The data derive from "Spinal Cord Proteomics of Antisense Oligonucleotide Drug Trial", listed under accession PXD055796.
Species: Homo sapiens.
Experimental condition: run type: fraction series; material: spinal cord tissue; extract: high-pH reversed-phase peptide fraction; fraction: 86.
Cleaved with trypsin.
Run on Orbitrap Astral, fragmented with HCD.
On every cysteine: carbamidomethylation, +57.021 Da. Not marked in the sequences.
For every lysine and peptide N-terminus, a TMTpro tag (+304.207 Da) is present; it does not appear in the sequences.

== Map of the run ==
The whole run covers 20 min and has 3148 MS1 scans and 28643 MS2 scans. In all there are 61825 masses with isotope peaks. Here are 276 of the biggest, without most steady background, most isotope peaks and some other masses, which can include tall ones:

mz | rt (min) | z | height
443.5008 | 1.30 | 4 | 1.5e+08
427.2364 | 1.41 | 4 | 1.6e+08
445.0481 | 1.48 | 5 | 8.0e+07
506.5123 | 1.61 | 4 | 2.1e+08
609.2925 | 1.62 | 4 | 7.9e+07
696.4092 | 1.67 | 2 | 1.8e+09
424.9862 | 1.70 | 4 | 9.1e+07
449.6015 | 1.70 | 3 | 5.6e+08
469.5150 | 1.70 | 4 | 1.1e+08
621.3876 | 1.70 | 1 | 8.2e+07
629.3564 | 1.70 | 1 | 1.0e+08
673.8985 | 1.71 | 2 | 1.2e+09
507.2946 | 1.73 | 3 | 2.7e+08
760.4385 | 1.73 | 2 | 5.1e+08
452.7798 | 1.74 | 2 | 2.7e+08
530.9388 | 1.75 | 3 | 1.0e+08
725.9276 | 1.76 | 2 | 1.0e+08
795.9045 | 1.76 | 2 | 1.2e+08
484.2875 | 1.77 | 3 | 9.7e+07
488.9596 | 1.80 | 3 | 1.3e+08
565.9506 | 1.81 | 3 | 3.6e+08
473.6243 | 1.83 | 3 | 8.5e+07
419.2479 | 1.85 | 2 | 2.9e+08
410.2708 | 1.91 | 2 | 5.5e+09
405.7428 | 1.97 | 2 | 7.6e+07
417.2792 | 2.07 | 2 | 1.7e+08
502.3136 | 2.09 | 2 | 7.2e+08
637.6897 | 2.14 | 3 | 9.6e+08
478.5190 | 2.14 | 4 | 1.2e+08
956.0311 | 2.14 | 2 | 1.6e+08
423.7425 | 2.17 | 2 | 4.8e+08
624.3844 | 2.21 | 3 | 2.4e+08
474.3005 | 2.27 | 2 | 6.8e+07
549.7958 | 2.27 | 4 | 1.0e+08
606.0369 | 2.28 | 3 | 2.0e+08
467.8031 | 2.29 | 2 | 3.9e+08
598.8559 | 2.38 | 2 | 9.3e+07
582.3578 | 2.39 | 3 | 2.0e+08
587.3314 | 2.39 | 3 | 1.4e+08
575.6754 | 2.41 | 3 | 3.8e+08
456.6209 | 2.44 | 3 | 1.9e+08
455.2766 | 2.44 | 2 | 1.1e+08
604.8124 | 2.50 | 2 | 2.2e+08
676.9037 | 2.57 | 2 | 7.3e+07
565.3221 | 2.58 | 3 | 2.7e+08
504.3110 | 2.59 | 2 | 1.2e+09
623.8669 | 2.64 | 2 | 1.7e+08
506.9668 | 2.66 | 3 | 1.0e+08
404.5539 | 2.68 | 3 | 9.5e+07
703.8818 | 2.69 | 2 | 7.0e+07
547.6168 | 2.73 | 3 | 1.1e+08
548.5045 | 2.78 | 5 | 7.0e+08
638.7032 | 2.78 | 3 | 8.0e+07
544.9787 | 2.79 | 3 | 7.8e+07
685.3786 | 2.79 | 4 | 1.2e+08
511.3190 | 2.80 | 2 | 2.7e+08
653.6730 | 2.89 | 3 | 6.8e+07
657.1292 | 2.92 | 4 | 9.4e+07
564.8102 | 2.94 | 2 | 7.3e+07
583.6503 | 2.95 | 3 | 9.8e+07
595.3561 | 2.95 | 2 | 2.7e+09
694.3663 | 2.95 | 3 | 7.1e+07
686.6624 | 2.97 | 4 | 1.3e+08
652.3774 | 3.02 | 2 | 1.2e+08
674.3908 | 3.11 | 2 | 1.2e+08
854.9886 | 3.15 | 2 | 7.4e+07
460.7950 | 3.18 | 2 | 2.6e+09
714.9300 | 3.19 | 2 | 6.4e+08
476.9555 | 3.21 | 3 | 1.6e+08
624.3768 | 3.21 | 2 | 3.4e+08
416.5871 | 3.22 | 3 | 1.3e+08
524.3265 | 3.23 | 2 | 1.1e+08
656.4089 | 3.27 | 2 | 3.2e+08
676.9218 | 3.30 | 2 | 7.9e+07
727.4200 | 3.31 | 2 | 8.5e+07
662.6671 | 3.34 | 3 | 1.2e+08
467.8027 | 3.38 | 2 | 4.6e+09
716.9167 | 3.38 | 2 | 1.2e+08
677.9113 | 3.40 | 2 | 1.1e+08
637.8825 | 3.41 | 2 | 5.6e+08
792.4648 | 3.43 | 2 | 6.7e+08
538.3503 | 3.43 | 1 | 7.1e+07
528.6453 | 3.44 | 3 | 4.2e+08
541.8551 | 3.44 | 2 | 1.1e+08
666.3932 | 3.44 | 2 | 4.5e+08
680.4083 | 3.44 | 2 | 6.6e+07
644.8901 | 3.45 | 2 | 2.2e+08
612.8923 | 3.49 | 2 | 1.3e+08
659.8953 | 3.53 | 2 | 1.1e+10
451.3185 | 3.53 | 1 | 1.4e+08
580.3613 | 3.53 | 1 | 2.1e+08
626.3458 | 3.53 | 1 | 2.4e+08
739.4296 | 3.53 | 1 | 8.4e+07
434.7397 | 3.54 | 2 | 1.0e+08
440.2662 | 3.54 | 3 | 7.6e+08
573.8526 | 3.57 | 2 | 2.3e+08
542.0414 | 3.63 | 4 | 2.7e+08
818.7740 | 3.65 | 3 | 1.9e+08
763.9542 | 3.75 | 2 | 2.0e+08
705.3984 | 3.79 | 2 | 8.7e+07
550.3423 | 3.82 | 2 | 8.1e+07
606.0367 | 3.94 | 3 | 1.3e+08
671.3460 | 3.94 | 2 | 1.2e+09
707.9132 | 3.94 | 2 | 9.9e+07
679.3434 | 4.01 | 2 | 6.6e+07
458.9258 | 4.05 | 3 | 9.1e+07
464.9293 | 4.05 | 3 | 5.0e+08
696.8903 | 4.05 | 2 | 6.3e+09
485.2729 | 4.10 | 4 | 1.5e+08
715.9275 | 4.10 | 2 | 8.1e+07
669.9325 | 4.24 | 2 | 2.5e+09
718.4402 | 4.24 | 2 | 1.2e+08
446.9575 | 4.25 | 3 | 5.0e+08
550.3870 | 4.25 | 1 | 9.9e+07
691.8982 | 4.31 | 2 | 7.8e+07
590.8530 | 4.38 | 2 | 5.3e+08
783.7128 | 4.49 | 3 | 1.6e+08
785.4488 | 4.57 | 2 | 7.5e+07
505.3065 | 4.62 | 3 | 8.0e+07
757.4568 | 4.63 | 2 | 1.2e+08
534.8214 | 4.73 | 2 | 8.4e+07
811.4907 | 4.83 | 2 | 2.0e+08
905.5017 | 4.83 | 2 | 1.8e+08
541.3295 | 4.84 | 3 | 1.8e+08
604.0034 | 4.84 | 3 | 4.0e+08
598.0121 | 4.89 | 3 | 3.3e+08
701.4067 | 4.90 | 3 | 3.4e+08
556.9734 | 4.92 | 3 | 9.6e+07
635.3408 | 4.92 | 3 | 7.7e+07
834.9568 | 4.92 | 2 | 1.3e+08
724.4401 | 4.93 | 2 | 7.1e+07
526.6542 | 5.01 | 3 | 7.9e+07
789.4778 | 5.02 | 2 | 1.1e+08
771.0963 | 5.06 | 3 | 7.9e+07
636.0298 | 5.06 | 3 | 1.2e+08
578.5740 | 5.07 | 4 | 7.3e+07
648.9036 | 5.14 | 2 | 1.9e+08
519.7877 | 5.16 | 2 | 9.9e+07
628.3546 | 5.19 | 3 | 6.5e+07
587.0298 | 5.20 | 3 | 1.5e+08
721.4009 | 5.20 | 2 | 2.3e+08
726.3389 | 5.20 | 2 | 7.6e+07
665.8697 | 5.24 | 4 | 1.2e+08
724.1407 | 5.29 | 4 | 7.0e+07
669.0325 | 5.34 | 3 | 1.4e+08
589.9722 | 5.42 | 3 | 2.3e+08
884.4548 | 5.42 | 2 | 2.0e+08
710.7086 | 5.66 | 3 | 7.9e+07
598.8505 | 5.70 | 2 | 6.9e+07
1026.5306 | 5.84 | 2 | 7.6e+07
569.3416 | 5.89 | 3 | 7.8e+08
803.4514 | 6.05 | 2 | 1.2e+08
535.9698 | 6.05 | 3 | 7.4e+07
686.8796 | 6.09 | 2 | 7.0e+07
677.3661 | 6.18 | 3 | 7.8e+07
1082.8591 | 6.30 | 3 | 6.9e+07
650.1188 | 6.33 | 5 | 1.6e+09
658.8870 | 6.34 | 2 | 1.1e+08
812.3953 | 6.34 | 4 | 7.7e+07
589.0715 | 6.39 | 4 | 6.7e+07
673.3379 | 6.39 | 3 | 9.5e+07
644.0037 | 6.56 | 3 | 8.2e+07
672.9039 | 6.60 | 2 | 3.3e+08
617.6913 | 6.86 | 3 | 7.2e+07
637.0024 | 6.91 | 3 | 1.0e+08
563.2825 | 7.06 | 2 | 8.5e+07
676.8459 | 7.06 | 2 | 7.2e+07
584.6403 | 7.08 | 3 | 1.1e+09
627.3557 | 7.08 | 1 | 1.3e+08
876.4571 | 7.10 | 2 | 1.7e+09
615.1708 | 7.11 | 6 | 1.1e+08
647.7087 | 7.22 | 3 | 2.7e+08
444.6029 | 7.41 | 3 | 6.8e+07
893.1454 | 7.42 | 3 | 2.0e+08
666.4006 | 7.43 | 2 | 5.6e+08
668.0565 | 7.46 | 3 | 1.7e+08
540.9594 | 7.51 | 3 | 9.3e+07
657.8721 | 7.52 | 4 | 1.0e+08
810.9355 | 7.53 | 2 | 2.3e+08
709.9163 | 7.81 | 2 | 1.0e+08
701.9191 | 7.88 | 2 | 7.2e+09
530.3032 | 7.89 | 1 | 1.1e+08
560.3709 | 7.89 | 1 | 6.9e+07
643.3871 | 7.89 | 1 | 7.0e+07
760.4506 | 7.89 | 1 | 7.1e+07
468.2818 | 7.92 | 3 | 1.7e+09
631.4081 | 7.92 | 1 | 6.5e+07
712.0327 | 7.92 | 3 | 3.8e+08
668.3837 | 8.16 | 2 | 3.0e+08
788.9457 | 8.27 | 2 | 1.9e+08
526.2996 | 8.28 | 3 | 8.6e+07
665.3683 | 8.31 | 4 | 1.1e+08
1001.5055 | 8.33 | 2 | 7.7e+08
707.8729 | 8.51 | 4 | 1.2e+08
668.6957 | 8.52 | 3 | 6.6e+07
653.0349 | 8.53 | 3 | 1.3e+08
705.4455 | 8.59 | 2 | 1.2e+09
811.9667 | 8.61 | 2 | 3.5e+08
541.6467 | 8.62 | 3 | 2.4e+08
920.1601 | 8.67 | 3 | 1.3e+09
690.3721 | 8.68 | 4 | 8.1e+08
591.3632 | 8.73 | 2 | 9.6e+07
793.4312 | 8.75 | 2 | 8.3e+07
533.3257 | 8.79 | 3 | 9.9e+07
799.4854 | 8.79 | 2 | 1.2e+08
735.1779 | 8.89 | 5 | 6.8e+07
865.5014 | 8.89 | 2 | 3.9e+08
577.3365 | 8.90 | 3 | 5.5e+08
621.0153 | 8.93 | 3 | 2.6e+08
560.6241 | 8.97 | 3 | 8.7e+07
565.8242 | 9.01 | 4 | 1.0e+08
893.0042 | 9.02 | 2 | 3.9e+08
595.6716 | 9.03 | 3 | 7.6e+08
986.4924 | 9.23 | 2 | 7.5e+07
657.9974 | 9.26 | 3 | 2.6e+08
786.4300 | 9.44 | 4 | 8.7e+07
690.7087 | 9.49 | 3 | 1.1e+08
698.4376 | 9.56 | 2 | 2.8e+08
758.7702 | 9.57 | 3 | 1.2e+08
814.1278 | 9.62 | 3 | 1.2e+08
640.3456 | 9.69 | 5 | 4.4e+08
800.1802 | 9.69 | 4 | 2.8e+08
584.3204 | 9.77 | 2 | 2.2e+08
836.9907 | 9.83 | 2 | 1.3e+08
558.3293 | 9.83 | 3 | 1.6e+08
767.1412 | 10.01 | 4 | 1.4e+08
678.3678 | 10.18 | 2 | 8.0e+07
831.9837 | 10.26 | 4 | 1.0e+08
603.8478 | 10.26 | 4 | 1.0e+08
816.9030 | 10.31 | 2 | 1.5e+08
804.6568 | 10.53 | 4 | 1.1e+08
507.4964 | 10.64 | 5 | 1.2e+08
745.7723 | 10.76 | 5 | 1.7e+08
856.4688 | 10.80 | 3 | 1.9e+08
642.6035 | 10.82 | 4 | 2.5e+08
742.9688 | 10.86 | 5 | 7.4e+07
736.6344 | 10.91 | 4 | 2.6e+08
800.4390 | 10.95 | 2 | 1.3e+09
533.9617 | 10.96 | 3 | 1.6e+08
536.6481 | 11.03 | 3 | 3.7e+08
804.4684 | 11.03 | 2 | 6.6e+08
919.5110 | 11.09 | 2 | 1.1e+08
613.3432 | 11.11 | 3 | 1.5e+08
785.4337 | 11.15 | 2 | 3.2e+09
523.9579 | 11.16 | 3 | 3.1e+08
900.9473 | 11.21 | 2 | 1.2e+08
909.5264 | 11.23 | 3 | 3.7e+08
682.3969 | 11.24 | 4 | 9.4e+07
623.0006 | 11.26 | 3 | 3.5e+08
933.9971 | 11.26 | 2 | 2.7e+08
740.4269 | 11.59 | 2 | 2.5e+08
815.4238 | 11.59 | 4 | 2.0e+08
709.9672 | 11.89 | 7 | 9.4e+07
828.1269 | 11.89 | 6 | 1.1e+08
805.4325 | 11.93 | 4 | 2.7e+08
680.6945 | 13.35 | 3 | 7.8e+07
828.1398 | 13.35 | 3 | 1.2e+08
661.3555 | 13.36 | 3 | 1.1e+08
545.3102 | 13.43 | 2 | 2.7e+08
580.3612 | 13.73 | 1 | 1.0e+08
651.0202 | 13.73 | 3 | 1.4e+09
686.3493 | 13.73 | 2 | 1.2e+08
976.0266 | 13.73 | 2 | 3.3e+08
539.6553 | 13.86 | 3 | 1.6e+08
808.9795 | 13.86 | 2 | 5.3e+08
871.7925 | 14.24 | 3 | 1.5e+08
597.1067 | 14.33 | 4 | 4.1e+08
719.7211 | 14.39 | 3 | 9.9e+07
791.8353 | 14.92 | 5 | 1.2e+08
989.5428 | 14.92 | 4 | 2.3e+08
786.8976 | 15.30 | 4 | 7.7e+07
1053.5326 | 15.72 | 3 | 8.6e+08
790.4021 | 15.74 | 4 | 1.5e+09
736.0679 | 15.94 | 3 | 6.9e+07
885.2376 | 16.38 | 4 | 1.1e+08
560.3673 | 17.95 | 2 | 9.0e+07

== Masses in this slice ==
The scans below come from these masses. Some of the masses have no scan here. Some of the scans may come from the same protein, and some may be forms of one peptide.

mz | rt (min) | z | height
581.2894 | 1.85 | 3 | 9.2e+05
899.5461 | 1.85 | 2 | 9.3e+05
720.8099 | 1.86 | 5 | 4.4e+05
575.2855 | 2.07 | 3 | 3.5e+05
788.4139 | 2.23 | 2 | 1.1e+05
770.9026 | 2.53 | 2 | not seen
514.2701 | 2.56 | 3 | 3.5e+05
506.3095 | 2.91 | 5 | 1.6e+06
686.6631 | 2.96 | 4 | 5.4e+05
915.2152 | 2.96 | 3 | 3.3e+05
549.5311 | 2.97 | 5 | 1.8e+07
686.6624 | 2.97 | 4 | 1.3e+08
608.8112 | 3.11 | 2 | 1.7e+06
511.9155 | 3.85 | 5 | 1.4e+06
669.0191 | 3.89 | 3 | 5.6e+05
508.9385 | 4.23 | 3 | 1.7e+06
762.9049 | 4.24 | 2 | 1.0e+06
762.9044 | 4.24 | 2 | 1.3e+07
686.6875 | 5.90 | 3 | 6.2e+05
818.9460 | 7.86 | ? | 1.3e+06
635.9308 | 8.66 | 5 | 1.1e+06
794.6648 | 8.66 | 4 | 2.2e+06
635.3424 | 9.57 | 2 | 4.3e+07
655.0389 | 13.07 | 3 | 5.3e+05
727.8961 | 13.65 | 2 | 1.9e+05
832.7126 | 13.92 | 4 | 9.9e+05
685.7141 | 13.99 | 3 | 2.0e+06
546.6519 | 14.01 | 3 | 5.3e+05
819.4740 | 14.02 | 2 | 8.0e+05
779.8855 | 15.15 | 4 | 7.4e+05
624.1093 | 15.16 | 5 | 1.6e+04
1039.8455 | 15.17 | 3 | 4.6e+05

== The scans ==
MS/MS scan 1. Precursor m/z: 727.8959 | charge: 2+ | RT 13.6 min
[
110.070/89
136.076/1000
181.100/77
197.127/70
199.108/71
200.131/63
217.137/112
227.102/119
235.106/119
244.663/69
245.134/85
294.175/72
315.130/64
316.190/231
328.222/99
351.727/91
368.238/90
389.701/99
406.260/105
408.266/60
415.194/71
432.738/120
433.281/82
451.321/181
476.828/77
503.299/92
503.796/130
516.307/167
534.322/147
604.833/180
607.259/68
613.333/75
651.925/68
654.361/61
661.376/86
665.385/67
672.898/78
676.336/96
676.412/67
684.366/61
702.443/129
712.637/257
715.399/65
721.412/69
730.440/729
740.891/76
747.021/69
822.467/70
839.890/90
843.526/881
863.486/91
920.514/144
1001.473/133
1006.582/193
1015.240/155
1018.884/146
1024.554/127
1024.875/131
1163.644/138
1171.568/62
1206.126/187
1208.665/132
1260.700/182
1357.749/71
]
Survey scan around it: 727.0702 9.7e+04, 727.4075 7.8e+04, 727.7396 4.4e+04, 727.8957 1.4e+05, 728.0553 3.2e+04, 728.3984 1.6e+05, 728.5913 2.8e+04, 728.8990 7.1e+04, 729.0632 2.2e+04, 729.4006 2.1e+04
Best candidate: QTPVLYAMLD
Confidence: secure, 99%
Assigned peaks:
m/z 136.076: immonium Y
m/z 433.281: b1
m/z 516.307: b2-H2O
m/z 534.322: b2
m/z 702.443: a4
m/z 730.440: b4
m/z 843.526: b5
m/z 1006.582: b6
m/z 1208.665: b8

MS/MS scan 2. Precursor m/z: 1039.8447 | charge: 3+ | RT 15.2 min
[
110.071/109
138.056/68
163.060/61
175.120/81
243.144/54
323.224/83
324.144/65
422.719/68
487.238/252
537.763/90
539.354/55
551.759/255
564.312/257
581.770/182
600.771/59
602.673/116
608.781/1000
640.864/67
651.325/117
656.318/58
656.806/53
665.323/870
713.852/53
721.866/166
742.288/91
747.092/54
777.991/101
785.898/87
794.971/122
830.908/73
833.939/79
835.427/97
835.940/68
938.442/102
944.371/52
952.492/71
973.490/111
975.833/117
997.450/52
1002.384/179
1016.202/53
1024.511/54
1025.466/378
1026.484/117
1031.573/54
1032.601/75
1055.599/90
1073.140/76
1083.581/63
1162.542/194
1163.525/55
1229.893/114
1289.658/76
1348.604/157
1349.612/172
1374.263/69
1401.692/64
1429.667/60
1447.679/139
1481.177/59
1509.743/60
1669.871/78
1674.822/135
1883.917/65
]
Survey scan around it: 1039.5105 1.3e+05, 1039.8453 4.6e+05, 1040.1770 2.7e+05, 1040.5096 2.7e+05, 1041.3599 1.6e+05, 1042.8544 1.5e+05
Best candidate: HLCEEENLLQVVWHSMQDEFIR selected as M+1
Confidence: secure, 99%
Assigned peaks:
m/z 110.071: immonium H
m/z 175.120: y1
m/z 324.144: internal WH
m/z 422.719: b4²⁺
m/z 487.238: b5²⁺
m/z 551.759: b6²⁺
m/z 564.312: y4
m/z 581.770: y9²⁺
m/z 608.781: b7²⁺
m/z 656.318: b8-H2O²⁺
m/z 656.806: b8-NH3²⁺
m/z 665.323: b8²⁺
m/z 721.866: b9²⁺
m/z 785.898: b10²⁺
m/z 835.427: b11²⁺
m/z 938.442: y7
m/z 973.490: b5
m/z 1025.466: y8
m/z 1162.542: y9
m/z 1348.604: y10
m/z 1349.612: y10+i
m/z 1429.667: y11-H2O
m/z 1447.679: y11
m/z 1669.871: b11
m/z 1674.822: y13
m/z 1883.917: y15-NH3

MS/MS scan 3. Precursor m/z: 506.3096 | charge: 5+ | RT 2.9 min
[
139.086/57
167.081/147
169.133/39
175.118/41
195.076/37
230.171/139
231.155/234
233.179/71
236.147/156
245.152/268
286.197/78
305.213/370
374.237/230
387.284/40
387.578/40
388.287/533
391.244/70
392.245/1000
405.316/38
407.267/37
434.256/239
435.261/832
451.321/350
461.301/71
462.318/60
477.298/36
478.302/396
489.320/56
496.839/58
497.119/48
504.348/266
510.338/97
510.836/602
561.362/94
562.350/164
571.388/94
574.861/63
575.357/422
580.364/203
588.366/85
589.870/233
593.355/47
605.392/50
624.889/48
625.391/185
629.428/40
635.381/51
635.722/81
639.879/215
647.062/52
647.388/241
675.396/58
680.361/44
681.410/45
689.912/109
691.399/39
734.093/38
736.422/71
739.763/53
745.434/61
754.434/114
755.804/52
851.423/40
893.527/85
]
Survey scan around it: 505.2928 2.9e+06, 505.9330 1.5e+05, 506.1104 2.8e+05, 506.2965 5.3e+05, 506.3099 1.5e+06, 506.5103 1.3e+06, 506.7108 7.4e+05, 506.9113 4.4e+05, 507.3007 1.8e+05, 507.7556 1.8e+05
Best candidate: SPVKEEAKS(-18.01)PEK
Confidence: favoured, 80%
Other candidates: SPVKEEAKSPE(-18.01)K (outside chance, 5%)
Assigned peaks under the best match:
m/z 139.086: internal S(-18.01)P-CO
m/z 167.081: internal S(-18.01)P
m/z 305.213: tag ion
m/z 392.245: b1
m/z 451.321: y1
m/z 461.301: a2
m/z 504.348: internal AK
m/z 510.836: b4²⁺
m/z 562.350: y2-H2O
m/z 575.357: b5²⁺
m/z 580.364: y2
m/z 588.366: b3
m/z 589.870: y5²⁺
m/z 625.391: y6²⁺
m/z 629.428: internal PVK
m/z 639.879: b6²⁺
m/z 647.388: y9³⁺
m/z 675.396: b7²⁺
m/z 689.912: y7²⁺
m/z 745.434: y8-H2O²⁺
m/z 754.434: y8²⁺

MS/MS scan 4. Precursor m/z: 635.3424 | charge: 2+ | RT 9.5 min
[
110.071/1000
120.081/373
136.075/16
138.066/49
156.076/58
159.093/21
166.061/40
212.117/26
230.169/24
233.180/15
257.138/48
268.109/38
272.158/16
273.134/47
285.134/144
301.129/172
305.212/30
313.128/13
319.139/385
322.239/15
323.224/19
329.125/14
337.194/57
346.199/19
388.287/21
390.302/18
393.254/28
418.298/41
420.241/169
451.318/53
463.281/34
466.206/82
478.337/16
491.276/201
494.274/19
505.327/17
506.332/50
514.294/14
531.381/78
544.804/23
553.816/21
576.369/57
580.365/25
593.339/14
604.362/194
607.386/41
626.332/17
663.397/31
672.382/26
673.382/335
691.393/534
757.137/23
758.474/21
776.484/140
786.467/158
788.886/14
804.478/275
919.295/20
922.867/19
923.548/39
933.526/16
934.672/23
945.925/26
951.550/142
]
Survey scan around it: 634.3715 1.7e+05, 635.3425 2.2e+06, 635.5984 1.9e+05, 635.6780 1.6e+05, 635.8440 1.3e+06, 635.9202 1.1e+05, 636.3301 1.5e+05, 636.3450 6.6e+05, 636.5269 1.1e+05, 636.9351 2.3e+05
Best candidate: DAISIFHY
Confidence: secure, 99%
Assigned peaks:
m/z 110.071: immonium H
m/z 120.081: immonium F
m/z 136.075: immonium Y
m/z 257.138: internal FH-CO
m/z 272.158: internal AIS
m/z 285.134: internal FH
m/z 301.129: y2-H2O
m/z 305.212: tag ion
m/z 319.139: y2
m/z 420.241: b1
m/z 463.281: a2
m/z 466.206: y3
m/z 491.276: b2
m/z 544.804: b7²⁺
m/z 576.369: a3
m/z 604.362: b3
m/z 626.332: precursor-H2O²⁺
m/z 663.397: a4
m/z 673.382: b4-H2O
m/z 691.393: b4
m/z 776.484: a5
m/z 786.467: b5-H2O
m/z 804.478: b5
m/z 923.548: a6
m/z 933.526: b6-H2O
m/z 951.550: b6

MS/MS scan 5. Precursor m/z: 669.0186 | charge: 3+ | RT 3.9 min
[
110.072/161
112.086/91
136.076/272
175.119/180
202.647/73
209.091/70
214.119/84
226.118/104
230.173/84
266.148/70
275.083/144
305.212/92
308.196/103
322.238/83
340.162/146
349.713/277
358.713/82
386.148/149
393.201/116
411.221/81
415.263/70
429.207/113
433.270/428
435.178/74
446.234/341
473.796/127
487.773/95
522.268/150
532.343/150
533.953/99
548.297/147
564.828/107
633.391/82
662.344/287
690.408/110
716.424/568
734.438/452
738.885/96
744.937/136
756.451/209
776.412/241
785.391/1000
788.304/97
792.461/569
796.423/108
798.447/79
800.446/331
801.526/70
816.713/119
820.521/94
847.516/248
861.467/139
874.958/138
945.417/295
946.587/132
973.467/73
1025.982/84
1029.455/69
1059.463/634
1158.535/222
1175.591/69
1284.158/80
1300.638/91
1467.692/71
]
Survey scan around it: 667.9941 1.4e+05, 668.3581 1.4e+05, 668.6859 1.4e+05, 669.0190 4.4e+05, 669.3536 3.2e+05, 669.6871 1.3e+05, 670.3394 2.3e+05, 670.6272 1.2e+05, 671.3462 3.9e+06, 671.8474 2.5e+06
Best candidate: QVTTLVNCPQNPSSR
Confidence: secure, 99%
Assigned peaks:
m/z 112.086: immonium R-NH3
m/z 175.119: y1
m/z 214.119: internal VN
m/z 226.118: internal PQ
m/z 275.083: internal NC
m/z 340.162: internal PQN
m/z 386.148: internal CPQ
m/z 393.201: y7²⁺
m/z 429.207: y4-NH3
m/z 433.270: b1
m/z 446.234: y4
m/z 532.343: b2
m/z 633.391: b3
m/z 716.424: b4-H2O
m/z 734.438: b4
m/z 785.391: y7
m/z 847.516: b5
m/z 945.417: y8
m/z 946.587: b6
m/z 1059.463: y9
m/z 1158.535: y10

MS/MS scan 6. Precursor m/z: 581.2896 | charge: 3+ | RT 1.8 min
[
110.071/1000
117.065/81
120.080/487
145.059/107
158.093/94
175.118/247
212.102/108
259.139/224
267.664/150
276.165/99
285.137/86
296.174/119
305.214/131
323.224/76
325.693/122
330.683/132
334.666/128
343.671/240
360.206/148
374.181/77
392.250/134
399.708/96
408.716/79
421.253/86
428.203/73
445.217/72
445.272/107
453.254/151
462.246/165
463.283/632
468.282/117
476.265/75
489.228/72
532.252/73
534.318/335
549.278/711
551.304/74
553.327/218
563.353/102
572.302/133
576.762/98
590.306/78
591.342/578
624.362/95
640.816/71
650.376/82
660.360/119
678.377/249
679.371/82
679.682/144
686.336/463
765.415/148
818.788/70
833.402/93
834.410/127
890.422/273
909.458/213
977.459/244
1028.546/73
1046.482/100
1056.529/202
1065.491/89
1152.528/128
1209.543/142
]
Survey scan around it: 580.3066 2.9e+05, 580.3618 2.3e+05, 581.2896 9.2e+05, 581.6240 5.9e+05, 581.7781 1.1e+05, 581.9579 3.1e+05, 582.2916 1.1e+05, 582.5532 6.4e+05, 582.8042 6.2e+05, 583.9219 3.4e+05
Best candidate: SAAGSSSGFHSWTR
Confidence: secure, 99%
Assigned peaks:
m/z 110.071: immonium H
m/z 117.065: internal GS-CO
m/z 120.080: immonium F
m/z 145.059: internal GS
m/z 158.093: y1-NH3
m/z 175.118: y1
m/z 259.139: y2-NH3
m/z 276.165: y2
m/z 305.214: tag ion
m/z 334.666: y5-H2O²⁺
m/z 343.671: y5²⁺
m/z 392.250: b1
m/z 445.217: y3-NH3
m/z 445.272: b2-H2O
m/z 462.246: y3
m/z 463.283: b2
m/z 489.228: y8²⁺
m/z 532.252: y4-NH3
m/z 534.318: b3
m/z 549.278: y4
m/z 591.342: b4
m/z 640.816: b11²⁺
m/z 650.376: a5
m/z 660.360: b5-H2O
m/z 678.377: b5
m/z 686.336: y5
m/z 765.415: b6
m/z 833.402: y6
m/z 890.422: y7
m/z 909.458: b8
m/z 977.459: y8
m/z 1046.482: y9-H2O
m/z 1056.529: b9

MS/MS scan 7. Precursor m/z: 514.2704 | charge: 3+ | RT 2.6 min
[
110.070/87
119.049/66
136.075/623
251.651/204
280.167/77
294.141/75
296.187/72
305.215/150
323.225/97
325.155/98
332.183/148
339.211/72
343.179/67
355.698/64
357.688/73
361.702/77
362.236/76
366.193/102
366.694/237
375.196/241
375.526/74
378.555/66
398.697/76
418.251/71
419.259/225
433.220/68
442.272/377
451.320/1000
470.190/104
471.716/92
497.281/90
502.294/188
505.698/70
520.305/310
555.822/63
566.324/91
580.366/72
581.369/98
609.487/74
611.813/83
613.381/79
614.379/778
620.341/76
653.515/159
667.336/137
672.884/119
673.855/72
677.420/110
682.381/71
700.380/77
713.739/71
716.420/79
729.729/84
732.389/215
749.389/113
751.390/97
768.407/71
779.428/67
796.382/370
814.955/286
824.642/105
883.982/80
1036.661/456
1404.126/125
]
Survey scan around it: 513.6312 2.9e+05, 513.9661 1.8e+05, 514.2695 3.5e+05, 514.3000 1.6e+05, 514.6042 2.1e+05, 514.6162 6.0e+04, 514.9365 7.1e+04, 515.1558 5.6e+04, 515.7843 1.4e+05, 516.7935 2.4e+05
Best candidate: NTM(+15.99)EMYK
Confidence: secure, 99%
Assigned peaks:
m/z 136.075: immonium Y
m/z 305.215: tag ion
m/z 419.259: b1
m/z 451.320: y1
m/z 502.294: b2-H2O
m/z 520.305: b2
m/z 614.379: y2
m/z 667.336: b3
m/z 732.389: b4-CH4SO
m/z 796.382: b4

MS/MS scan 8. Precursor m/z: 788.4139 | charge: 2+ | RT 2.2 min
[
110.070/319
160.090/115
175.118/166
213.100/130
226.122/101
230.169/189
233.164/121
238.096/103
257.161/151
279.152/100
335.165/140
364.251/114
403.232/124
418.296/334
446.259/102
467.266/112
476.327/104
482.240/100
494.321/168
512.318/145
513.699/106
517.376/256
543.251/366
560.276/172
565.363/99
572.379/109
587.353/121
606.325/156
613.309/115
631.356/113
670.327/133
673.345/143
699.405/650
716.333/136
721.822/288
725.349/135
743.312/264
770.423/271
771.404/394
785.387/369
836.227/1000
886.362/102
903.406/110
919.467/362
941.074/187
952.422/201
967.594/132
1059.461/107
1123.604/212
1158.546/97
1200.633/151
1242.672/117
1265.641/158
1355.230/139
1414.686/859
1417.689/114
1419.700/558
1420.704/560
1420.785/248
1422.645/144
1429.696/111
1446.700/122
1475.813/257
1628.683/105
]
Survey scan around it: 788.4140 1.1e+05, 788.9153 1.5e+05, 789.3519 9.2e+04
Compared with scan 5, the neutral mass is about 429.22 Da lighter. Recurring here: that scan's y1, y7 and y9. Moved by the same mass: scan 5's b5 to 418.296 (b1 here).
Best candidate: LVNCPQNPSSR
Confidence: favoured, 75%
Assigned peaks:
m/z 175.118: y1
m/z 418.296: b1
m/z 543.251: y5-NH3
m/z 560.276: y5
m/z 670.327: y6-H2O
m/z 785.387: y7
m/z 1059.461: y9

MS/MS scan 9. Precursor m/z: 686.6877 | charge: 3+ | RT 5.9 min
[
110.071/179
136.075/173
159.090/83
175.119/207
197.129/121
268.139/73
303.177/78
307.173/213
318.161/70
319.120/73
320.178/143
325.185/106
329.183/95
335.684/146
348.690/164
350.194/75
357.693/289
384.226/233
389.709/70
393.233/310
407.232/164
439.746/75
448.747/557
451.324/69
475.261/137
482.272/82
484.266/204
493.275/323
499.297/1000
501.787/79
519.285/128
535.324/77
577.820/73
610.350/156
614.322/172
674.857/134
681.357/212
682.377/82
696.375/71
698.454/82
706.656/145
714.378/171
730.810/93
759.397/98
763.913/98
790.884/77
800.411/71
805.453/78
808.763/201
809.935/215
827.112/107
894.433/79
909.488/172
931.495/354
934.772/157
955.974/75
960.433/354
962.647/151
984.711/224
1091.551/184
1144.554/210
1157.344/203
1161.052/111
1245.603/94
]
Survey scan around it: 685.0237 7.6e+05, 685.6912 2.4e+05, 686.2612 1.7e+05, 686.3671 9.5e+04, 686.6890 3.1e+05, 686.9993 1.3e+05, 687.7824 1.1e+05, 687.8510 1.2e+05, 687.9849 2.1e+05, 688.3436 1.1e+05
Best candidate: GHTGGVTALCWDPVQR
Confidence: secure, 99%
Assigned peaks:
m/z 110.071: immonium H
m/z 159.090: immonium W
m/z 175.119: y1
m/z 197.129: internal PV
m/z 303.177: y2
m/z 320.178: b4-H2O²⁺
m/z 325.185: internal PVQ
m/z 329.183: b4²⁺
m/z 348.690: b5-H2O²⁺
m/z 357.693: b5²⁺
m/z 407.232: b6²⁺
m/z 448.747: b7-H2O²⁺
m/z 482.272: y4-NH3
m/z 484.266: b8-H2O²⁺
m/z 493.275: b8²⁺
m/z 499.297: b2
m/z 614.322: y5
m/z 696.375: b5-H2O
m/z 714.378: b5
m/z 800.411: y6
m/z 960.433: y7
m/z 1144.554: y9
m/z 1245.603: y10

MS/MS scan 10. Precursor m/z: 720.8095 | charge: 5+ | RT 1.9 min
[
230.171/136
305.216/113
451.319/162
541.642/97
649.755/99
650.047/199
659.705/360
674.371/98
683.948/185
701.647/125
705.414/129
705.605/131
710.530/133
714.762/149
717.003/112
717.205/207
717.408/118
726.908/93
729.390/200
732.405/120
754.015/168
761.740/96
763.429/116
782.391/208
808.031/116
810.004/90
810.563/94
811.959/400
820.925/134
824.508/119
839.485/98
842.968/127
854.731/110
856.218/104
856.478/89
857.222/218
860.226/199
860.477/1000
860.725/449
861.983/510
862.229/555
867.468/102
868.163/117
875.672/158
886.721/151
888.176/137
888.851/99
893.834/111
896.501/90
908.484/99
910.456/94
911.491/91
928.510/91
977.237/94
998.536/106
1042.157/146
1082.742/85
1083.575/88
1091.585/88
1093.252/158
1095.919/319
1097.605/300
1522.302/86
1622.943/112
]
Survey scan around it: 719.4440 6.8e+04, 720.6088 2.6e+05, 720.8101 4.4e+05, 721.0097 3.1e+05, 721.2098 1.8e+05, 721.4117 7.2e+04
Best candidate: SSSTDQKDSKPPEKATEDK selected as M+1
Confidence: uncertain, 60%
Assigned peaks:
m/z 305.216: tag ion
m/z 451.319: y1
m/z 541.642: y9³⁺
m/z 659.705: b10³⁺
m/z 714.762: y11³⁺
m/z 717.003: precursor-H2O⁵⁺
m/z 717.205: precursor-NH3⁵⁺
m/z 717.408: precursor-NH3⁵⁺+i
m/z 729.390: b8²⁺
m/z 763.429: y8²⁺
m/z 782.391: b5
m/z 811.959: y9²⁺
m/z 867.468: y5
m/z 910.456: b6
m/z 1622.943: y9

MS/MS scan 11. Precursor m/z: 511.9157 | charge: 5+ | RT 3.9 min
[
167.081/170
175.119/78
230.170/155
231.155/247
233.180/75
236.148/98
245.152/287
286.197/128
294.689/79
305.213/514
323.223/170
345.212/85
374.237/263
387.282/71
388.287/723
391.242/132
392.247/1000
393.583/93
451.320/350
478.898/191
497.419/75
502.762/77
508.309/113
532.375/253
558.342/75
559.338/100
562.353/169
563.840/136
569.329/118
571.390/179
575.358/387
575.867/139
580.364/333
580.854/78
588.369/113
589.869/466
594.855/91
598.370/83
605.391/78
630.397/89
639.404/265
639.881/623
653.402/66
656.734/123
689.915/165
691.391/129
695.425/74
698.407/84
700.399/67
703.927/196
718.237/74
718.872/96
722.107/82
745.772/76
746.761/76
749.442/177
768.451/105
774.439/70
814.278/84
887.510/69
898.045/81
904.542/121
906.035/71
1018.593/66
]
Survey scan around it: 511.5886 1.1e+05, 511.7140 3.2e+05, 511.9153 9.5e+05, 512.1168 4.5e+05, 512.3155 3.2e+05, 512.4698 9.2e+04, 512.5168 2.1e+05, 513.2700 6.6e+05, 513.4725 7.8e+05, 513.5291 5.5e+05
Best candidate: SPVKEEVKS(-18.01)PEK
Confidence: favoured, 80%
Other candidates: SPVKEEVKSPE(-18.01)K (outside chance, 10%)
Assigned peaks under the best match:
m/z 167.081: internal S(-18.01)P
m/z 305.213: tag ion
m/z 392.247: b1
m/z 393.583: y5³⁺
m/z 451.320: y1
m/z 508.309: precursor-H2O⁵⁺
m/z 532.375: internal VK
m/z 562.353: y2-H2O
m/z 575.358: b5²⁺
m/z 580.364: y2
m/z 588.369: b3
m/z 589.869: y5²⁺
m/z 630.397: y6-H2O²⁺
m/z 639.404: y6²⁺
m/z 639.881: b6²⁺
m/z 656.734: y9³⁺
m/z 691.391: internal KEE
m/z 695.425: y7-NH3²⁺
m/z 703.927: y7²⁺
m/z 722.107: y11³⁺
m/z 768.451: y8²⁺
m/z 887.510: internal PVKEE

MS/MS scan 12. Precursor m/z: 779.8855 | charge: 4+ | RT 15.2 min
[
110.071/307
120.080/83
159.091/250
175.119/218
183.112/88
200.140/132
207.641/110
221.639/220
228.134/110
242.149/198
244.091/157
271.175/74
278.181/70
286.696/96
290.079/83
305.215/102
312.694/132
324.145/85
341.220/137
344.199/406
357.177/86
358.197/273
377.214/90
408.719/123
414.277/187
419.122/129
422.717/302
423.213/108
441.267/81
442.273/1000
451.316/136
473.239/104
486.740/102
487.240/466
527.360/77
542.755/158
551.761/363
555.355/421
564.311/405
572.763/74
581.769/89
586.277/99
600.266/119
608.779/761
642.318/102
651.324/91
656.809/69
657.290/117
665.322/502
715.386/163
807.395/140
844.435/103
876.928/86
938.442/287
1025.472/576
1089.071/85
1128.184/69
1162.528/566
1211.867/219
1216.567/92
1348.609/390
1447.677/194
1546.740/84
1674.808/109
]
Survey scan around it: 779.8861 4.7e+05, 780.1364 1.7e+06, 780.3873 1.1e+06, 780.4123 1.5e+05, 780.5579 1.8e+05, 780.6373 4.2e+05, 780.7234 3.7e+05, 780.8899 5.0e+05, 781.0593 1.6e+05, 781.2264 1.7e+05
Best candidate: HLCEEENLLQVVWHSMQDEFIR
Confidence: secure, 99%
Assigned peaks:
m/z 110.071: immonium H
m/z 120.080: immonium F
m/z 159.091: immonium W
m/z 175.119: y1
m/z 200.140: internal NL-CO
m/z 221.639: b1²⁺
m/z 228.134: internal NL
m/z 242.149: internal LQ
m/z 244.091: internal EN
m/z 271.175: y2-NH3
m/z 278.181: b2²⁺
m/z 290.079: internal CE
m/z 305.215: tag ion
m/z 324.145: internal WH
m/z 341.220: internal NLL
m/z 357.177: internal ENL
m/z 358.197: b3²⁺
m/z 414.277: a1
m/z 419.122: internal CEE
m/z 422.717: b4²⁺
m/z 423.213: internal VWH
m/z 442.273: b1
m/z 487.240: b5²⁺
m/z 527.360: a2
m/z 542.755: b6-H2O²⁺
m/z 551.761: b6²⁺
m/z 555.355: b2
m/z 564.311: y4
m/z 572.763: y9-H2O²⁺
m/z 581.769: y9²⁺
m/z 600.266: b7-NH3²⁺
m/z 608.779: b7²⁺
m/z 656.809: b8-NH3²⁺
m/z 665.322: b8²⁺
m/z 715.386: b3
m/z 807.395: y6
m/z 844.435: b4
m/z 938.442: y7
m/z 1025.472: y8
m/z 1162.528: y9
m/z 1216.567: b7
m/z 1348.609: y10
m/z 1447.677: y11
m/z 1546.740: y12
m/z 1674.808: y13

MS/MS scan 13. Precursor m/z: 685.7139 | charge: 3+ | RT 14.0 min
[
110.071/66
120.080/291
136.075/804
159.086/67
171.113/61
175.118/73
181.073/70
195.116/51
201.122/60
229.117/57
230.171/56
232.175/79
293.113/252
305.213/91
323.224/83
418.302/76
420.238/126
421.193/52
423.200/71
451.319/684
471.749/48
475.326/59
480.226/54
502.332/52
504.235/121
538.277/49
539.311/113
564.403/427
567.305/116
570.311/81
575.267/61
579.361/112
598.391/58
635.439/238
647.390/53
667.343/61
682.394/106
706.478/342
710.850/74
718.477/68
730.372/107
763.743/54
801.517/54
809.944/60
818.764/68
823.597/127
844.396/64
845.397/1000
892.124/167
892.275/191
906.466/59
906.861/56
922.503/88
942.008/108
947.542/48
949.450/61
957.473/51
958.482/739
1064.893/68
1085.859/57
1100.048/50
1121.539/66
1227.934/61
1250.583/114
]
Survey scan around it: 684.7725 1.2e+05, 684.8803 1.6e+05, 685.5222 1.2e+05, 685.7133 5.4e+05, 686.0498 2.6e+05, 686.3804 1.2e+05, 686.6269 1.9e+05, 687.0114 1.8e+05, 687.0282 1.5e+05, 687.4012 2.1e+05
Best candidate: DFYDIYEVAALK
Confidence: secure, 99%
Assigned peaks:
m/z 120.080: immonium F
m/z 136.075: immonium Y
m/z 171.113: internal VA
m/z 201.122: internal DI-CO
m/z 229.117: internal DI
m/z 293.113: internal YE
m/z 305.213: tag ion
m/z 420.238: b1
m/z 451.319: y1
m/z 539.311: a2
m/z 564.403: y2
m/z 567.305: b2
m/z 635.439: y3
m/z 706.478: y4
m/z 730.372: b3
m/z 809.944: y11-NH3²⁺
m/z 845.397: b4
m/z 958.482: b5
m/z 1121.539: b6
m/z 1250.583: b7

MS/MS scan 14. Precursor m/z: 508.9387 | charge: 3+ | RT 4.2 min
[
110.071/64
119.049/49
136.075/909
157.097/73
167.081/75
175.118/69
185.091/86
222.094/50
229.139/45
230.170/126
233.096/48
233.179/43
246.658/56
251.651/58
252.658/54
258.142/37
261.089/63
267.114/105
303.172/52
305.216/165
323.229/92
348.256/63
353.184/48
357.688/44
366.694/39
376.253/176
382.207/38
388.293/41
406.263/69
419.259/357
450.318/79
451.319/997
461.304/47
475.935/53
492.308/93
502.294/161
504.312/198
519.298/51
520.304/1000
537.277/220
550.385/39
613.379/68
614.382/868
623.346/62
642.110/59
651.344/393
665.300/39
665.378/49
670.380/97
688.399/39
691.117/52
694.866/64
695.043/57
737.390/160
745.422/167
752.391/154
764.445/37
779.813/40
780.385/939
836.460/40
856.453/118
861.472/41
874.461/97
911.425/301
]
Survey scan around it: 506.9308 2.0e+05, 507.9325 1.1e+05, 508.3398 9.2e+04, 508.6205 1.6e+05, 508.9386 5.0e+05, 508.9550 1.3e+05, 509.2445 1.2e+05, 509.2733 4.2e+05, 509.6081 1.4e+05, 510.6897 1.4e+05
Against scan 7, the neutral mass is about 16.00 Da lighter. Shared peaks include scan 7's b1, b2, y1 and y2. Moved by the same mass: scan 7's b3 to 651.344, b4 to 780.385.
Best candidate: NTMEMYK
Confidence: secure, 99%
Assigned peaks:
m/z 136.075: immonium Y
m/z 233.096: internal TM
m/z 261.089: internal ME
m/z 305.216: tag ion
m/z 419.259: b1
m/z 451.319: y1
m/z 492.308: a2
m/z 502.294: b2-H2O
m/z 520.304: b2
m/z 614.382: y2
m/z 623.346: a3
m/z 651.344: b3
m/z 745.422: y3
m/z 752.391: a4
m/z 780.385: b4
m/z 856.453: y4-H2O
m/z 874.461: y4
m/z 911.425: b5

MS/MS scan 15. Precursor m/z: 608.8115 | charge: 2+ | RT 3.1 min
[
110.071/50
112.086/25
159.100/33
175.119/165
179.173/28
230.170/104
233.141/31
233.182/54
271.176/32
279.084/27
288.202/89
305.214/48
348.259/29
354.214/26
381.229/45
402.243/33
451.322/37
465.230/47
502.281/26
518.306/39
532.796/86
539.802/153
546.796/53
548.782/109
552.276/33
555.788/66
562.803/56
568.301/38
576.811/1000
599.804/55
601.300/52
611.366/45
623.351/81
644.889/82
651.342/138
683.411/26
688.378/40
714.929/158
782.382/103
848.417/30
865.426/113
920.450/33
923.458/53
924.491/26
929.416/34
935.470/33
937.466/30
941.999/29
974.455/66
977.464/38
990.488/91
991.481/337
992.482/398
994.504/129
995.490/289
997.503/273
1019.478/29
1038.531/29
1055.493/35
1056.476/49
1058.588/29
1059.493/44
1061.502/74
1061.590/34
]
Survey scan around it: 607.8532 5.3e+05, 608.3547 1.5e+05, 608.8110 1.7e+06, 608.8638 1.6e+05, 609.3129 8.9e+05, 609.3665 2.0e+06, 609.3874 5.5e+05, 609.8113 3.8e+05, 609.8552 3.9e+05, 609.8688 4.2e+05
Best candidate: CSVMM(+15.99)IR
Confidence: probable, 85%
Assigned peaks:
m/z 112.086: immonium R-NH3
m/z 175.119: y1
m/z 271.176: y2-NH3
m/z 288.202: y2
m/z 305.214: tag ion
m/z 502.281: y4-CH4SO
m/z 552.276: b2
m/z 576.811: precursor-CH4SO²⁺
m/z 599.804: precursor-H2O²⁺
m/z 623.351: a3
m/z 651.342: b3
m/z 688.378: y6-CH4SO
m/z 782.382: b4
m/z 929.416: b5

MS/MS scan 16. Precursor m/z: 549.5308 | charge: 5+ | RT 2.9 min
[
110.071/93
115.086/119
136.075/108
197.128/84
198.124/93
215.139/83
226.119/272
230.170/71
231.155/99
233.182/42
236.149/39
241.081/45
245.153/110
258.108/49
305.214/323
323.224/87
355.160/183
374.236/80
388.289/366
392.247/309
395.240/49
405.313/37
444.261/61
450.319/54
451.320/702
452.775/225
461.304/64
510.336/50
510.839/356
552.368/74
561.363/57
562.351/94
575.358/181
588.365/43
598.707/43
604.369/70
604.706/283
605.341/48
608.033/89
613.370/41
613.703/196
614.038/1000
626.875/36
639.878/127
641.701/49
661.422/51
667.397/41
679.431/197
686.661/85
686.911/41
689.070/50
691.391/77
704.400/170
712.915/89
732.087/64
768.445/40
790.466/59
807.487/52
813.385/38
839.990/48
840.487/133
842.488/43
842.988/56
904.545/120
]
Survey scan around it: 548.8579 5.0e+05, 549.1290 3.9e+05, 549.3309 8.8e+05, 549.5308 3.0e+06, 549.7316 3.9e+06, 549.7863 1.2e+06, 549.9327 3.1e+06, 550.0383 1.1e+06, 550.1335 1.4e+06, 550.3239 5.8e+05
Best candidate: SPVKEEEKPQEVK
Confidence: secure, 99%
Assigned peaks:
m/z 197.128: internal PV
m/z 198.124: internal PQ-CO
m/z 226.119: internal PQ
m/z 258.108: internal QE
m/z 305.214: tag ion
m/z 355.160: internal PQE
m/z 392.247: b1
m/z 395.240: y4-H2O²⁺
m/z 444.261: y5-NH3²⁺
m/z 451.320: y1
m/z 452.775: y5²⁺
m/z 461.304: a2
m/z 510.839: b4²⁺
m/z 562.351: internal KE
m/z 575.358: b5²⁺
m/z 588.365: b3
m/z 614.038: b8³⁺
m/z 639.878: b6²⁺
m/z 661.422: y3-H2O
m/z 679.431: y3
m/z 686.661: precursor⁴⁺
m/z 686.911: precursor⁴⁺+i
m/z 689.070: b10³⁺
m/z 691.391: internal KEE
m/z 704.400: b7²⁺
m/z 732.087: b11³⁺
m/z 790.466: y4-NH3
m/z 807.487: y4
m/z 904.545: y5

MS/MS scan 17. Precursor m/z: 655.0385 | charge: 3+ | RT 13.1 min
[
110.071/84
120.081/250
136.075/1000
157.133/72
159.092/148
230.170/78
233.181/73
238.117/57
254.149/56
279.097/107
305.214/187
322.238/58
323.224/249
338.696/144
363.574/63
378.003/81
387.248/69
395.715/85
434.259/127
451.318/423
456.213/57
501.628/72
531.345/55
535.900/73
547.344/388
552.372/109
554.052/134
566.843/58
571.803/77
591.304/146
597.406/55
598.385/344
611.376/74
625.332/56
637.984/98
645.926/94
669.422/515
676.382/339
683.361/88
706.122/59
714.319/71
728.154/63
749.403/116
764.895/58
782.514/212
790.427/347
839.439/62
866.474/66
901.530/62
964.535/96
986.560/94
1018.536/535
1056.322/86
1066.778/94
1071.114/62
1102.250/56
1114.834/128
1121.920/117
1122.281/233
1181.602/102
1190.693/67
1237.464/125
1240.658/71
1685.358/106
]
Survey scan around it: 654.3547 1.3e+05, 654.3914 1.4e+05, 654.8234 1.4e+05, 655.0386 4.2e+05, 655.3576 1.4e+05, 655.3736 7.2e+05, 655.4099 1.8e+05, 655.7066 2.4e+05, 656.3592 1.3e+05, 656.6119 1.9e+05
Best candidate: ELENLDYLAFK
Confidence: secure, 99%
Assigned peaks:
m/z 120.081: immonium F
m/z 136.075: immonium Y
m/z 279.097: internal DY
m/z 305.214: tag ion
m/z 434.259: b1
m/z 451.318: y1
m/z 547.344: b2
m/z 598.385: y2
m/z 669.422: y3
m/z 676.382: b3
m/z 782.514: y4
m/z 790.427: b4
m/z 1018.536: b6
m/z 1181.602: b7

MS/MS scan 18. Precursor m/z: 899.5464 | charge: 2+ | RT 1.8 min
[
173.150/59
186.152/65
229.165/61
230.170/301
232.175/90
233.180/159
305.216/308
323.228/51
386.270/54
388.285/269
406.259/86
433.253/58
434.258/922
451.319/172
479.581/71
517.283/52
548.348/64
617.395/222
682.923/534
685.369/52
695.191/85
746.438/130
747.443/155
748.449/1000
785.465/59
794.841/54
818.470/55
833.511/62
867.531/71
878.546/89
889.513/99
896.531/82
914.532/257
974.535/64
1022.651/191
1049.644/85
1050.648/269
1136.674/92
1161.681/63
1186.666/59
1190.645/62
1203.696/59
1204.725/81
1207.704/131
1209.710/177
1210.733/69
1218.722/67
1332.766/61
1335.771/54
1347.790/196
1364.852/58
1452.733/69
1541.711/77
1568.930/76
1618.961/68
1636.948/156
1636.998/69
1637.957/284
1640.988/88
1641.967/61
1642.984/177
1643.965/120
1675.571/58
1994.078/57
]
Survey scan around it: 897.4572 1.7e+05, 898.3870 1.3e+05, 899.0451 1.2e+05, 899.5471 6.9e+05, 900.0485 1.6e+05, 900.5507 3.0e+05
Best candidate: EPSKPAEK
Confidence: favoured, 65%
Assigned peaks:
m/z 305.216: tag ion
m/z 406.259: a1
m/z 434.258: b1
m/z 451.319: y1
m/z 617.395: internal PSK
m/z 682.923: y7²⁺
m/z 748.449: y4
m/z 914.532: internal PSKPAE
m/z 1022.651: a4
m/z 1050.648: b4
m/z 1218.722: b6
m/z 1347.790: b7
m/z 1364.852: y7

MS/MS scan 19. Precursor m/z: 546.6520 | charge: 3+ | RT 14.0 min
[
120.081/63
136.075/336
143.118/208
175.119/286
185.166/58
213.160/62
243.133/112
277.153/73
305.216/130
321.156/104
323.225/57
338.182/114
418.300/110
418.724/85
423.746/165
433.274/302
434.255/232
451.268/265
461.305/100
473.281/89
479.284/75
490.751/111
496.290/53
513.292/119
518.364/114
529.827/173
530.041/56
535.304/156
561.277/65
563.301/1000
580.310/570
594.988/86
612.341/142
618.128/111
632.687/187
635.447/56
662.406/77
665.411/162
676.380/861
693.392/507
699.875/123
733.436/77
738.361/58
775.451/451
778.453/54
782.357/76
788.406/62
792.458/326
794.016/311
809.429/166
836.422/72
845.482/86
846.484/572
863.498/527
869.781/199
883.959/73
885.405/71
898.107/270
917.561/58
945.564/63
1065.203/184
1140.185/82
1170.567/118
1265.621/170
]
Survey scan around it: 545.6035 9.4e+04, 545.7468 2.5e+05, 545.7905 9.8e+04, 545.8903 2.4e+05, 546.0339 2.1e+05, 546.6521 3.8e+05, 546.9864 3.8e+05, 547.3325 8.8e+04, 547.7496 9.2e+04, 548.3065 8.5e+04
Best candidate: EELVAVLELYR
Confidence: secure, 99%
Assigned peaks:
m/z 136.075: immonium Y
m/z 175.119: y1
m/z 185.166: internal LV-CO
m/z 213.160: internal LV
m/z 243.133: internal EL
m/z 277.153: internal LY
m/z 305.216: tag ion
m/z 321.156: y2-NH3
m/z 338.182: y2
m/z 423.746: y7-NH3²⁺
m/z 434.255: b1
m/z 451.268: y3
m/z 473.281: y8-NH3²⁺
m/z 535.304: a2
m/z 563.301: b2
m/z 580.310: y4
m/z 676.380: b3
m/z 693.392: y5
m/z 775.451: b4
m/z 792.458: y6
m/z 845.482: y7-H2O
m/z 846.484: b5
m/z 863.498: y7
m/z 917.561: a6
m/z 945.564: b6

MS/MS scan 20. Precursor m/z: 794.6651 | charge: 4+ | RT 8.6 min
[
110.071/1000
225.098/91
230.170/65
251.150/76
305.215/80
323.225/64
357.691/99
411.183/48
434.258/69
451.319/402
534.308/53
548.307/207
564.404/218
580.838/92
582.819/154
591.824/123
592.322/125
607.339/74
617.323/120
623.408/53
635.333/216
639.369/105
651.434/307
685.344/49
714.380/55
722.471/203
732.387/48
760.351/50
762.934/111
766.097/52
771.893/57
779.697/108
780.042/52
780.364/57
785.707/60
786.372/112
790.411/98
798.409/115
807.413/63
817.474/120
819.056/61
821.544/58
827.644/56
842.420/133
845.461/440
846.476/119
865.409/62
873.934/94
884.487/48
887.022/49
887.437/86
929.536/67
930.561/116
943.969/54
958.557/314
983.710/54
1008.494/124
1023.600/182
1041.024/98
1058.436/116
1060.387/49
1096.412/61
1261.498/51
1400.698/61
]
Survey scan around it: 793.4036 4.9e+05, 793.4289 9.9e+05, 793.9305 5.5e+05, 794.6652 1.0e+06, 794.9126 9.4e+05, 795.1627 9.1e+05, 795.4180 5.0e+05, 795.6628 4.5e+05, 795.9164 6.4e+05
Best candidate: ENSPLLHSICSACLEHSDVASLK
Confidence: secure, 99%
Assigned peaks:
m/z 110.071: immonium H
m/z 225.098: internal HS
m/z 251.150: internal LH
m/z 305.215: tag ion
m/z 434.258: b1
m/z 451.319: y1
m/z 548.307: b2
m/z 564.404: y2
m/z 580.838: y8²⁺
m/z 582.819: b8-H2O²⁺
m/z 591.824: b8²⁺
m/z 592.322: b8²⁺+i
m/z 607.339: a3
m/z 617.323: b3-H2O
m/z 635.333: b3
m/z 639.369: b9-H2O²⁺
m/z 651.434: y3
m/z 714.380: b4-H2O
m/z 722.471: y4
m/z 732.387: b4
m/z 771.893: b11²⁺
m/z 785.707: b18³⁺
m/z 790.411: precursor-NH3⁴⁺
m/z 798.409: b12-H2O²⁺
m/z 807.413: b12²⁺
m/z 817.474: a5
m/z 821.544: y5
m/z 842.420: b20³⁺
m/z 845.461: b5
m/z 887.437: b13²⁺
m/z 930.561: a6
m/z 943.969: b14²⁺
m/z 958.557: b6
m/z 1008.494: b15²⁺
m/z 1023.600: y7
m/z 1041.024: y16²⁺

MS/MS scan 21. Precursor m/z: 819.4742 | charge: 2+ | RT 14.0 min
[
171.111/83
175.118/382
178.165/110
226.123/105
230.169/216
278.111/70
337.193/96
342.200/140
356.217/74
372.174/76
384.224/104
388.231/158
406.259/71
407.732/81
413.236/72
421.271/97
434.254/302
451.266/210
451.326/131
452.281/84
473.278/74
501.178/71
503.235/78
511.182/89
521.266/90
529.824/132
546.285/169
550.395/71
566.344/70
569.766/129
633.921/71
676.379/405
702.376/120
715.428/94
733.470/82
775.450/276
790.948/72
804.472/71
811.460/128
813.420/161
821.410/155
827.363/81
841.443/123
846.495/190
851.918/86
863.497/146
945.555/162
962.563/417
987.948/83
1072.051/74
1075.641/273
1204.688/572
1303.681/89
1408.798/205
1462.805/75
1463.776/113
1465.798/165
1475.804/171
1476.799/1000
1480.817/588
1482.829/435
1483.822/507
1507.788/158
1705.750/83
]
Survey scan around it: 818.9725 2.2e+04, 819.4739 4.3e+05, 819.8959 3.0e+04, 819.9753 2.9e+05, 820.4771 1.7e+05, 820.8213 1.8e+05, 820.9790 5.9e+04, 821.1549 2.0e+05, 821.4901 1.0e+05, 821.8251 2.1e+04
The same neutral mass as scan 19, in a different charge state and at about the same time. The peaks in common include that scan's b1, b3, b4, b5, b6, y1, y3 and y7.
Best candidate: EELVAVLELYR
Confidence: secure, 99%
Assigned peaks:
m/z 175.118: y1
m/z 342.200: internal ELV
m/z 356.217: internal LEL
m/z 406.259: a1
m/z 413.236: internal ELVA
m/z 434.254: b1
m/z 451.266: y3
m/z 473.278: y8-NH3²⁺
m/z 676.379: b3
m/z 775.450: b4
m/z 846.495: b5
m/z 863.497: y7
m/z 945.555: b6
m/z 962.563: y8
m/z 1075.641: y9
m/z 1204.688: y10

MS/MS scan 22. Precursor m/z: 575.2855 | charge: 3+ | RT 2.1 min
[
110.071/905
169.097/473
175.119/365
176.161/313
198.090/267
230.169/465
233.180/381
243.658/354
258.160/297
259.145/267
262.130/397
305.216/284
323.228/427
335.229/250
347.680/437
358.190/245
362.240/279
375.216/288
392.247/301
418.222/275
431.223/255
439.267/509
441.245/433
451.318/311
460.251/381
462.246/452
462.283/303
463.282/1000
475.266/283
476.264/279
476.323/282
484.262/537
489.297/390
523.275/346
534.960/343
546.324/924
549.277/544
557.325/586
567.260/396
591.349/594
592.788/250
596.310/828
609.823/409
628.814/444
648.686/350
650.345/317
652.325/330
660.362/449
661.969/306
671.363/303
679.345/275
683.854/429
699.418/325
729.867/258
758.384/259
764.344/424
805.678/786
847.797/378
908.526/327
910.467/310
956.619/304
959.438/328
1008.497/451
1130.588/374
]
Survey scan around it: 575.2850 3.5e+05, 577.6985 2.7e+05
Relative to scan 6, this peptide measures about 18.01 Da lighter. Recurring here: scan 6's b1, b2, b4, y1, y3 and y4. Shifted by that mass: scan 6's y8 to 959.438.
Best candidate: SAAGSSS(-18.01)GFHSWTR
Confidence: uncertain, 55%
Other candidates: SAAGS(-18.01)SSGFHSWTR (outside chance, 20%); SAAGSS(-18.01)SGFHSWTR (outside chance, 10%)
Assigned peaks under the best match:
m/z 110.071: immonium H
m/z 175.119: y1
m/z 258.160: y2-H2O
m/z 305.216: tag ion
m/z 392.247: b1
m/z 462.246: y3
m/z 463.282: b2
m/z 549.277: y4
m/z 567.260: y10²⁺
m/z 591.349: b4
m/z 660.362: b5-H2O
m/z 959.438: y8

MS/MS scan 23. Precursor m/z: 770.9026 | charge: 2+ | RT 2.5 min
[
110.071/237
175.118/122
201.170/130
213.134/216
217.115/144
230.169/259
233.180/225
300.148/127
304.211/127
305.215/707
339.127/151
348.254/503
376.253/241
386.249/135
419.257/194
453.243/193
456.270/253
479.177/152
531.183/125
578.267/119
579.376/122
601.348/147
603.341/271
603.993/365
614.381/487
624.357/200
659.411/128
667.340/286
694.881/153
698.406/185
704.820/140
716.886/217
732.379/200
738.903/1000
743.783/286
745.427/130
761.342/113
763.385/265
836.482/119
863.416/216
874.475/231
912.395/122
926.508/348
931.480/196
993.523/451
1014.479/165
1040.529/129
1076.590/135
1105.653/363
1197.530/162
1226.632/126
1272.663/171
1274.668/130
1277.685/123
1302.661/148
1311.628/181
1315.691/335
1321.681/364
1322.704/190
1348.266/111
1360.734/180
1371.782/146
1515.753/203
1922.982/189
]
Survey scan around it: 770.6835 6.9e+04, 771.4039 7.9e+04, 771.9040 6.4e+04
Same neutral mass as scan 7, at another charge and at about the same time. Recurring here: that scan's b1, b3 and y2.
Best candidate: NTM(+15.99)EMYK
Confidence: probable, 90%
Assigned peaks:
m/z 305.215: tag ion
m/z 419.257: b1
m/z 603.341: b3-CH4SO
m/z 614.381: y2
m/z 667.340: b3
m/z 738.903: precursor-CH4SO²⁺
m/z 745.427: y3
m/z 874.475: y4

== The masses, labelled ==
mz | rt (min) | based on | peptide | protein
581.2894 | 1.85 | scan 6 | SAAGSSSGFHSWTR | NEFH
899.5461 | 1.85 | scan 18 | EPSKPAEK (uncertain) | NEFH, if the peptide is right
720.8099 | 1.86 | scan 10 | SSSTDQKDSKPPEKATEDK selected as M+1 (uncertain) | NEFH, if the peptide is right
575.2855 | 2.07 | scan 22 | SAAGSSS(-18.01)GFHSWTR (site uncertain) | NEFH
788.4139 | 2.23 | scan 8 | LVNCPQNPSSR (uncertain) | CTNNA3, if the peptide is right
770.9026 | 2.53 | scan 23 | NTM(+15.99)EMYK | CTNNA3
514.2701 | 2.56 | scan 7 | NTM(+15.99)EMYK | CTNNA3
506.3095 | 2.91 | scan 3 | SPVKEEAKS(-18.01)PEK (site uncertain) | NEFH
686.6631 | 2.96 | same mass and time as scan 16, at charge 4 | SPVKEEEKPQEVK | NEFH
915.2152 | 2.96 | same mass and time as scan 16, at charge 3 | SPVKEEEKPQEVK | NEFH
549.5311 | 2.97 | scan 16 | SPVKEEEKPQEVK | NEFH
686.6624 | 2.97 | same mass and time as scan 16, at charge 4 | SPVKEEEKPQEVK | NEFH
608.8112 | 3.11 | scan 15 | CSVMM(+15.99)IR | CTNNA3
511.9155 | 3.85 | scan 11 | SPVKEEVKS(-18.01)PEK (site uncertain) | NEFH
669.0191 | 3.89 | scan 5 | QVTTLVNCPQNPSSR | CTNNA3
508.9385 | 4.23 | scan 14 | NTMEMYK | CTNNA3
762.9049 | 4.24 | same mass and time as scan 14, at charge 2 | NTMEMYK | CTNNA3
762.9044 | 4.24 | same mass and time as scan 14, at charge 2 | NTMEMYK | CTNNA3
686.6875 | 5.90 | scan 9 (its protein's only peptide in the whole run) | GHTGGVTALCWDPVQR | WDFY2 (rests on one peptide)
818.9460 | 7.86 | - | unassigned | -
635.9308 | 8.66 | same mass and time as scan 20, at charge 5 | ENSPLLHSICSACLEHSDVASLK | CTNNA3
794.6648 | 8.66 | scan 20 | ENSPLLHSICSACLEHSDVASLK | CTNNA3
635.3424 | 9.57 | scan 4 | DAISIFHY | MPZ
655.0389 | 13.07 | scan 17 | ELENLDYLAFK | CTNNA3
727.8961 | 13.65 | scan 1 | QTPVLYAMLD | MPZ
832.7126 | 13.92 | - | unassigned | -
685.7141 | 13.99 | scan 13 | DFYDIYEVAALK | TPCN1
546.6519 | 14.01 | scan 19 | EELVAVLELYR | TPCN1
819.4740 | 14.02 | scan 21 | EELVAVLELYR | TPCN1
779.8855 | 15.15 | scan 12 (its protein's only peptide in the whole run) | HLCEEENLLQVVWHSMQDEFIR | EXOC1 (rests on one peptide)
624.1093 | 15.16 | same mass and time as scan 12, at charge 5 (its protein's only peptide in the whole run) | HLCEEENLLQVVWHSMQDEFIR | EXOC1 (rests on one peptide)
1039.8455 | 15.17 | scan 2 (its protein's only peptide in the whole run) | HLCEEENLLQVVWHSMQDEFIR selected as M+1 | EXOC1 (rests on one peptide)

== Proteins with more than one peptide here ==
- Scans 1 and 4: 2 peptides of Myelin protein P0 (MPZ, P25189). These scans cover residues 75-82 and 215-224 of its 248 residues.
- Scans 3, 6, 11, 16 and 22: 4 peptides of Neurofilament heavy polypeptide (NEFH, P12036). These scans cover residues 39-52, 696-707, 787-798 and 822-834 of its 1020 residues. Scans 10 and 18 may belong here too.
- Scans 5, 7, 14, 15, 17, 20 and 23: 5 peptides of Catenin alpha-3 (CTNNA3, Q9UI47). These scans cover residues 33-47, 180-190, 213-235, 477-483 and 622-628 of its 895 residues. Scan 8 may belong here too.
- Scans 13, 19 and 21: 2 peptides of Two pore channel protein 1 (TPCN1, Q9ULQ1). These scans cover residues 398-409 and 718-728 of its 816 residues.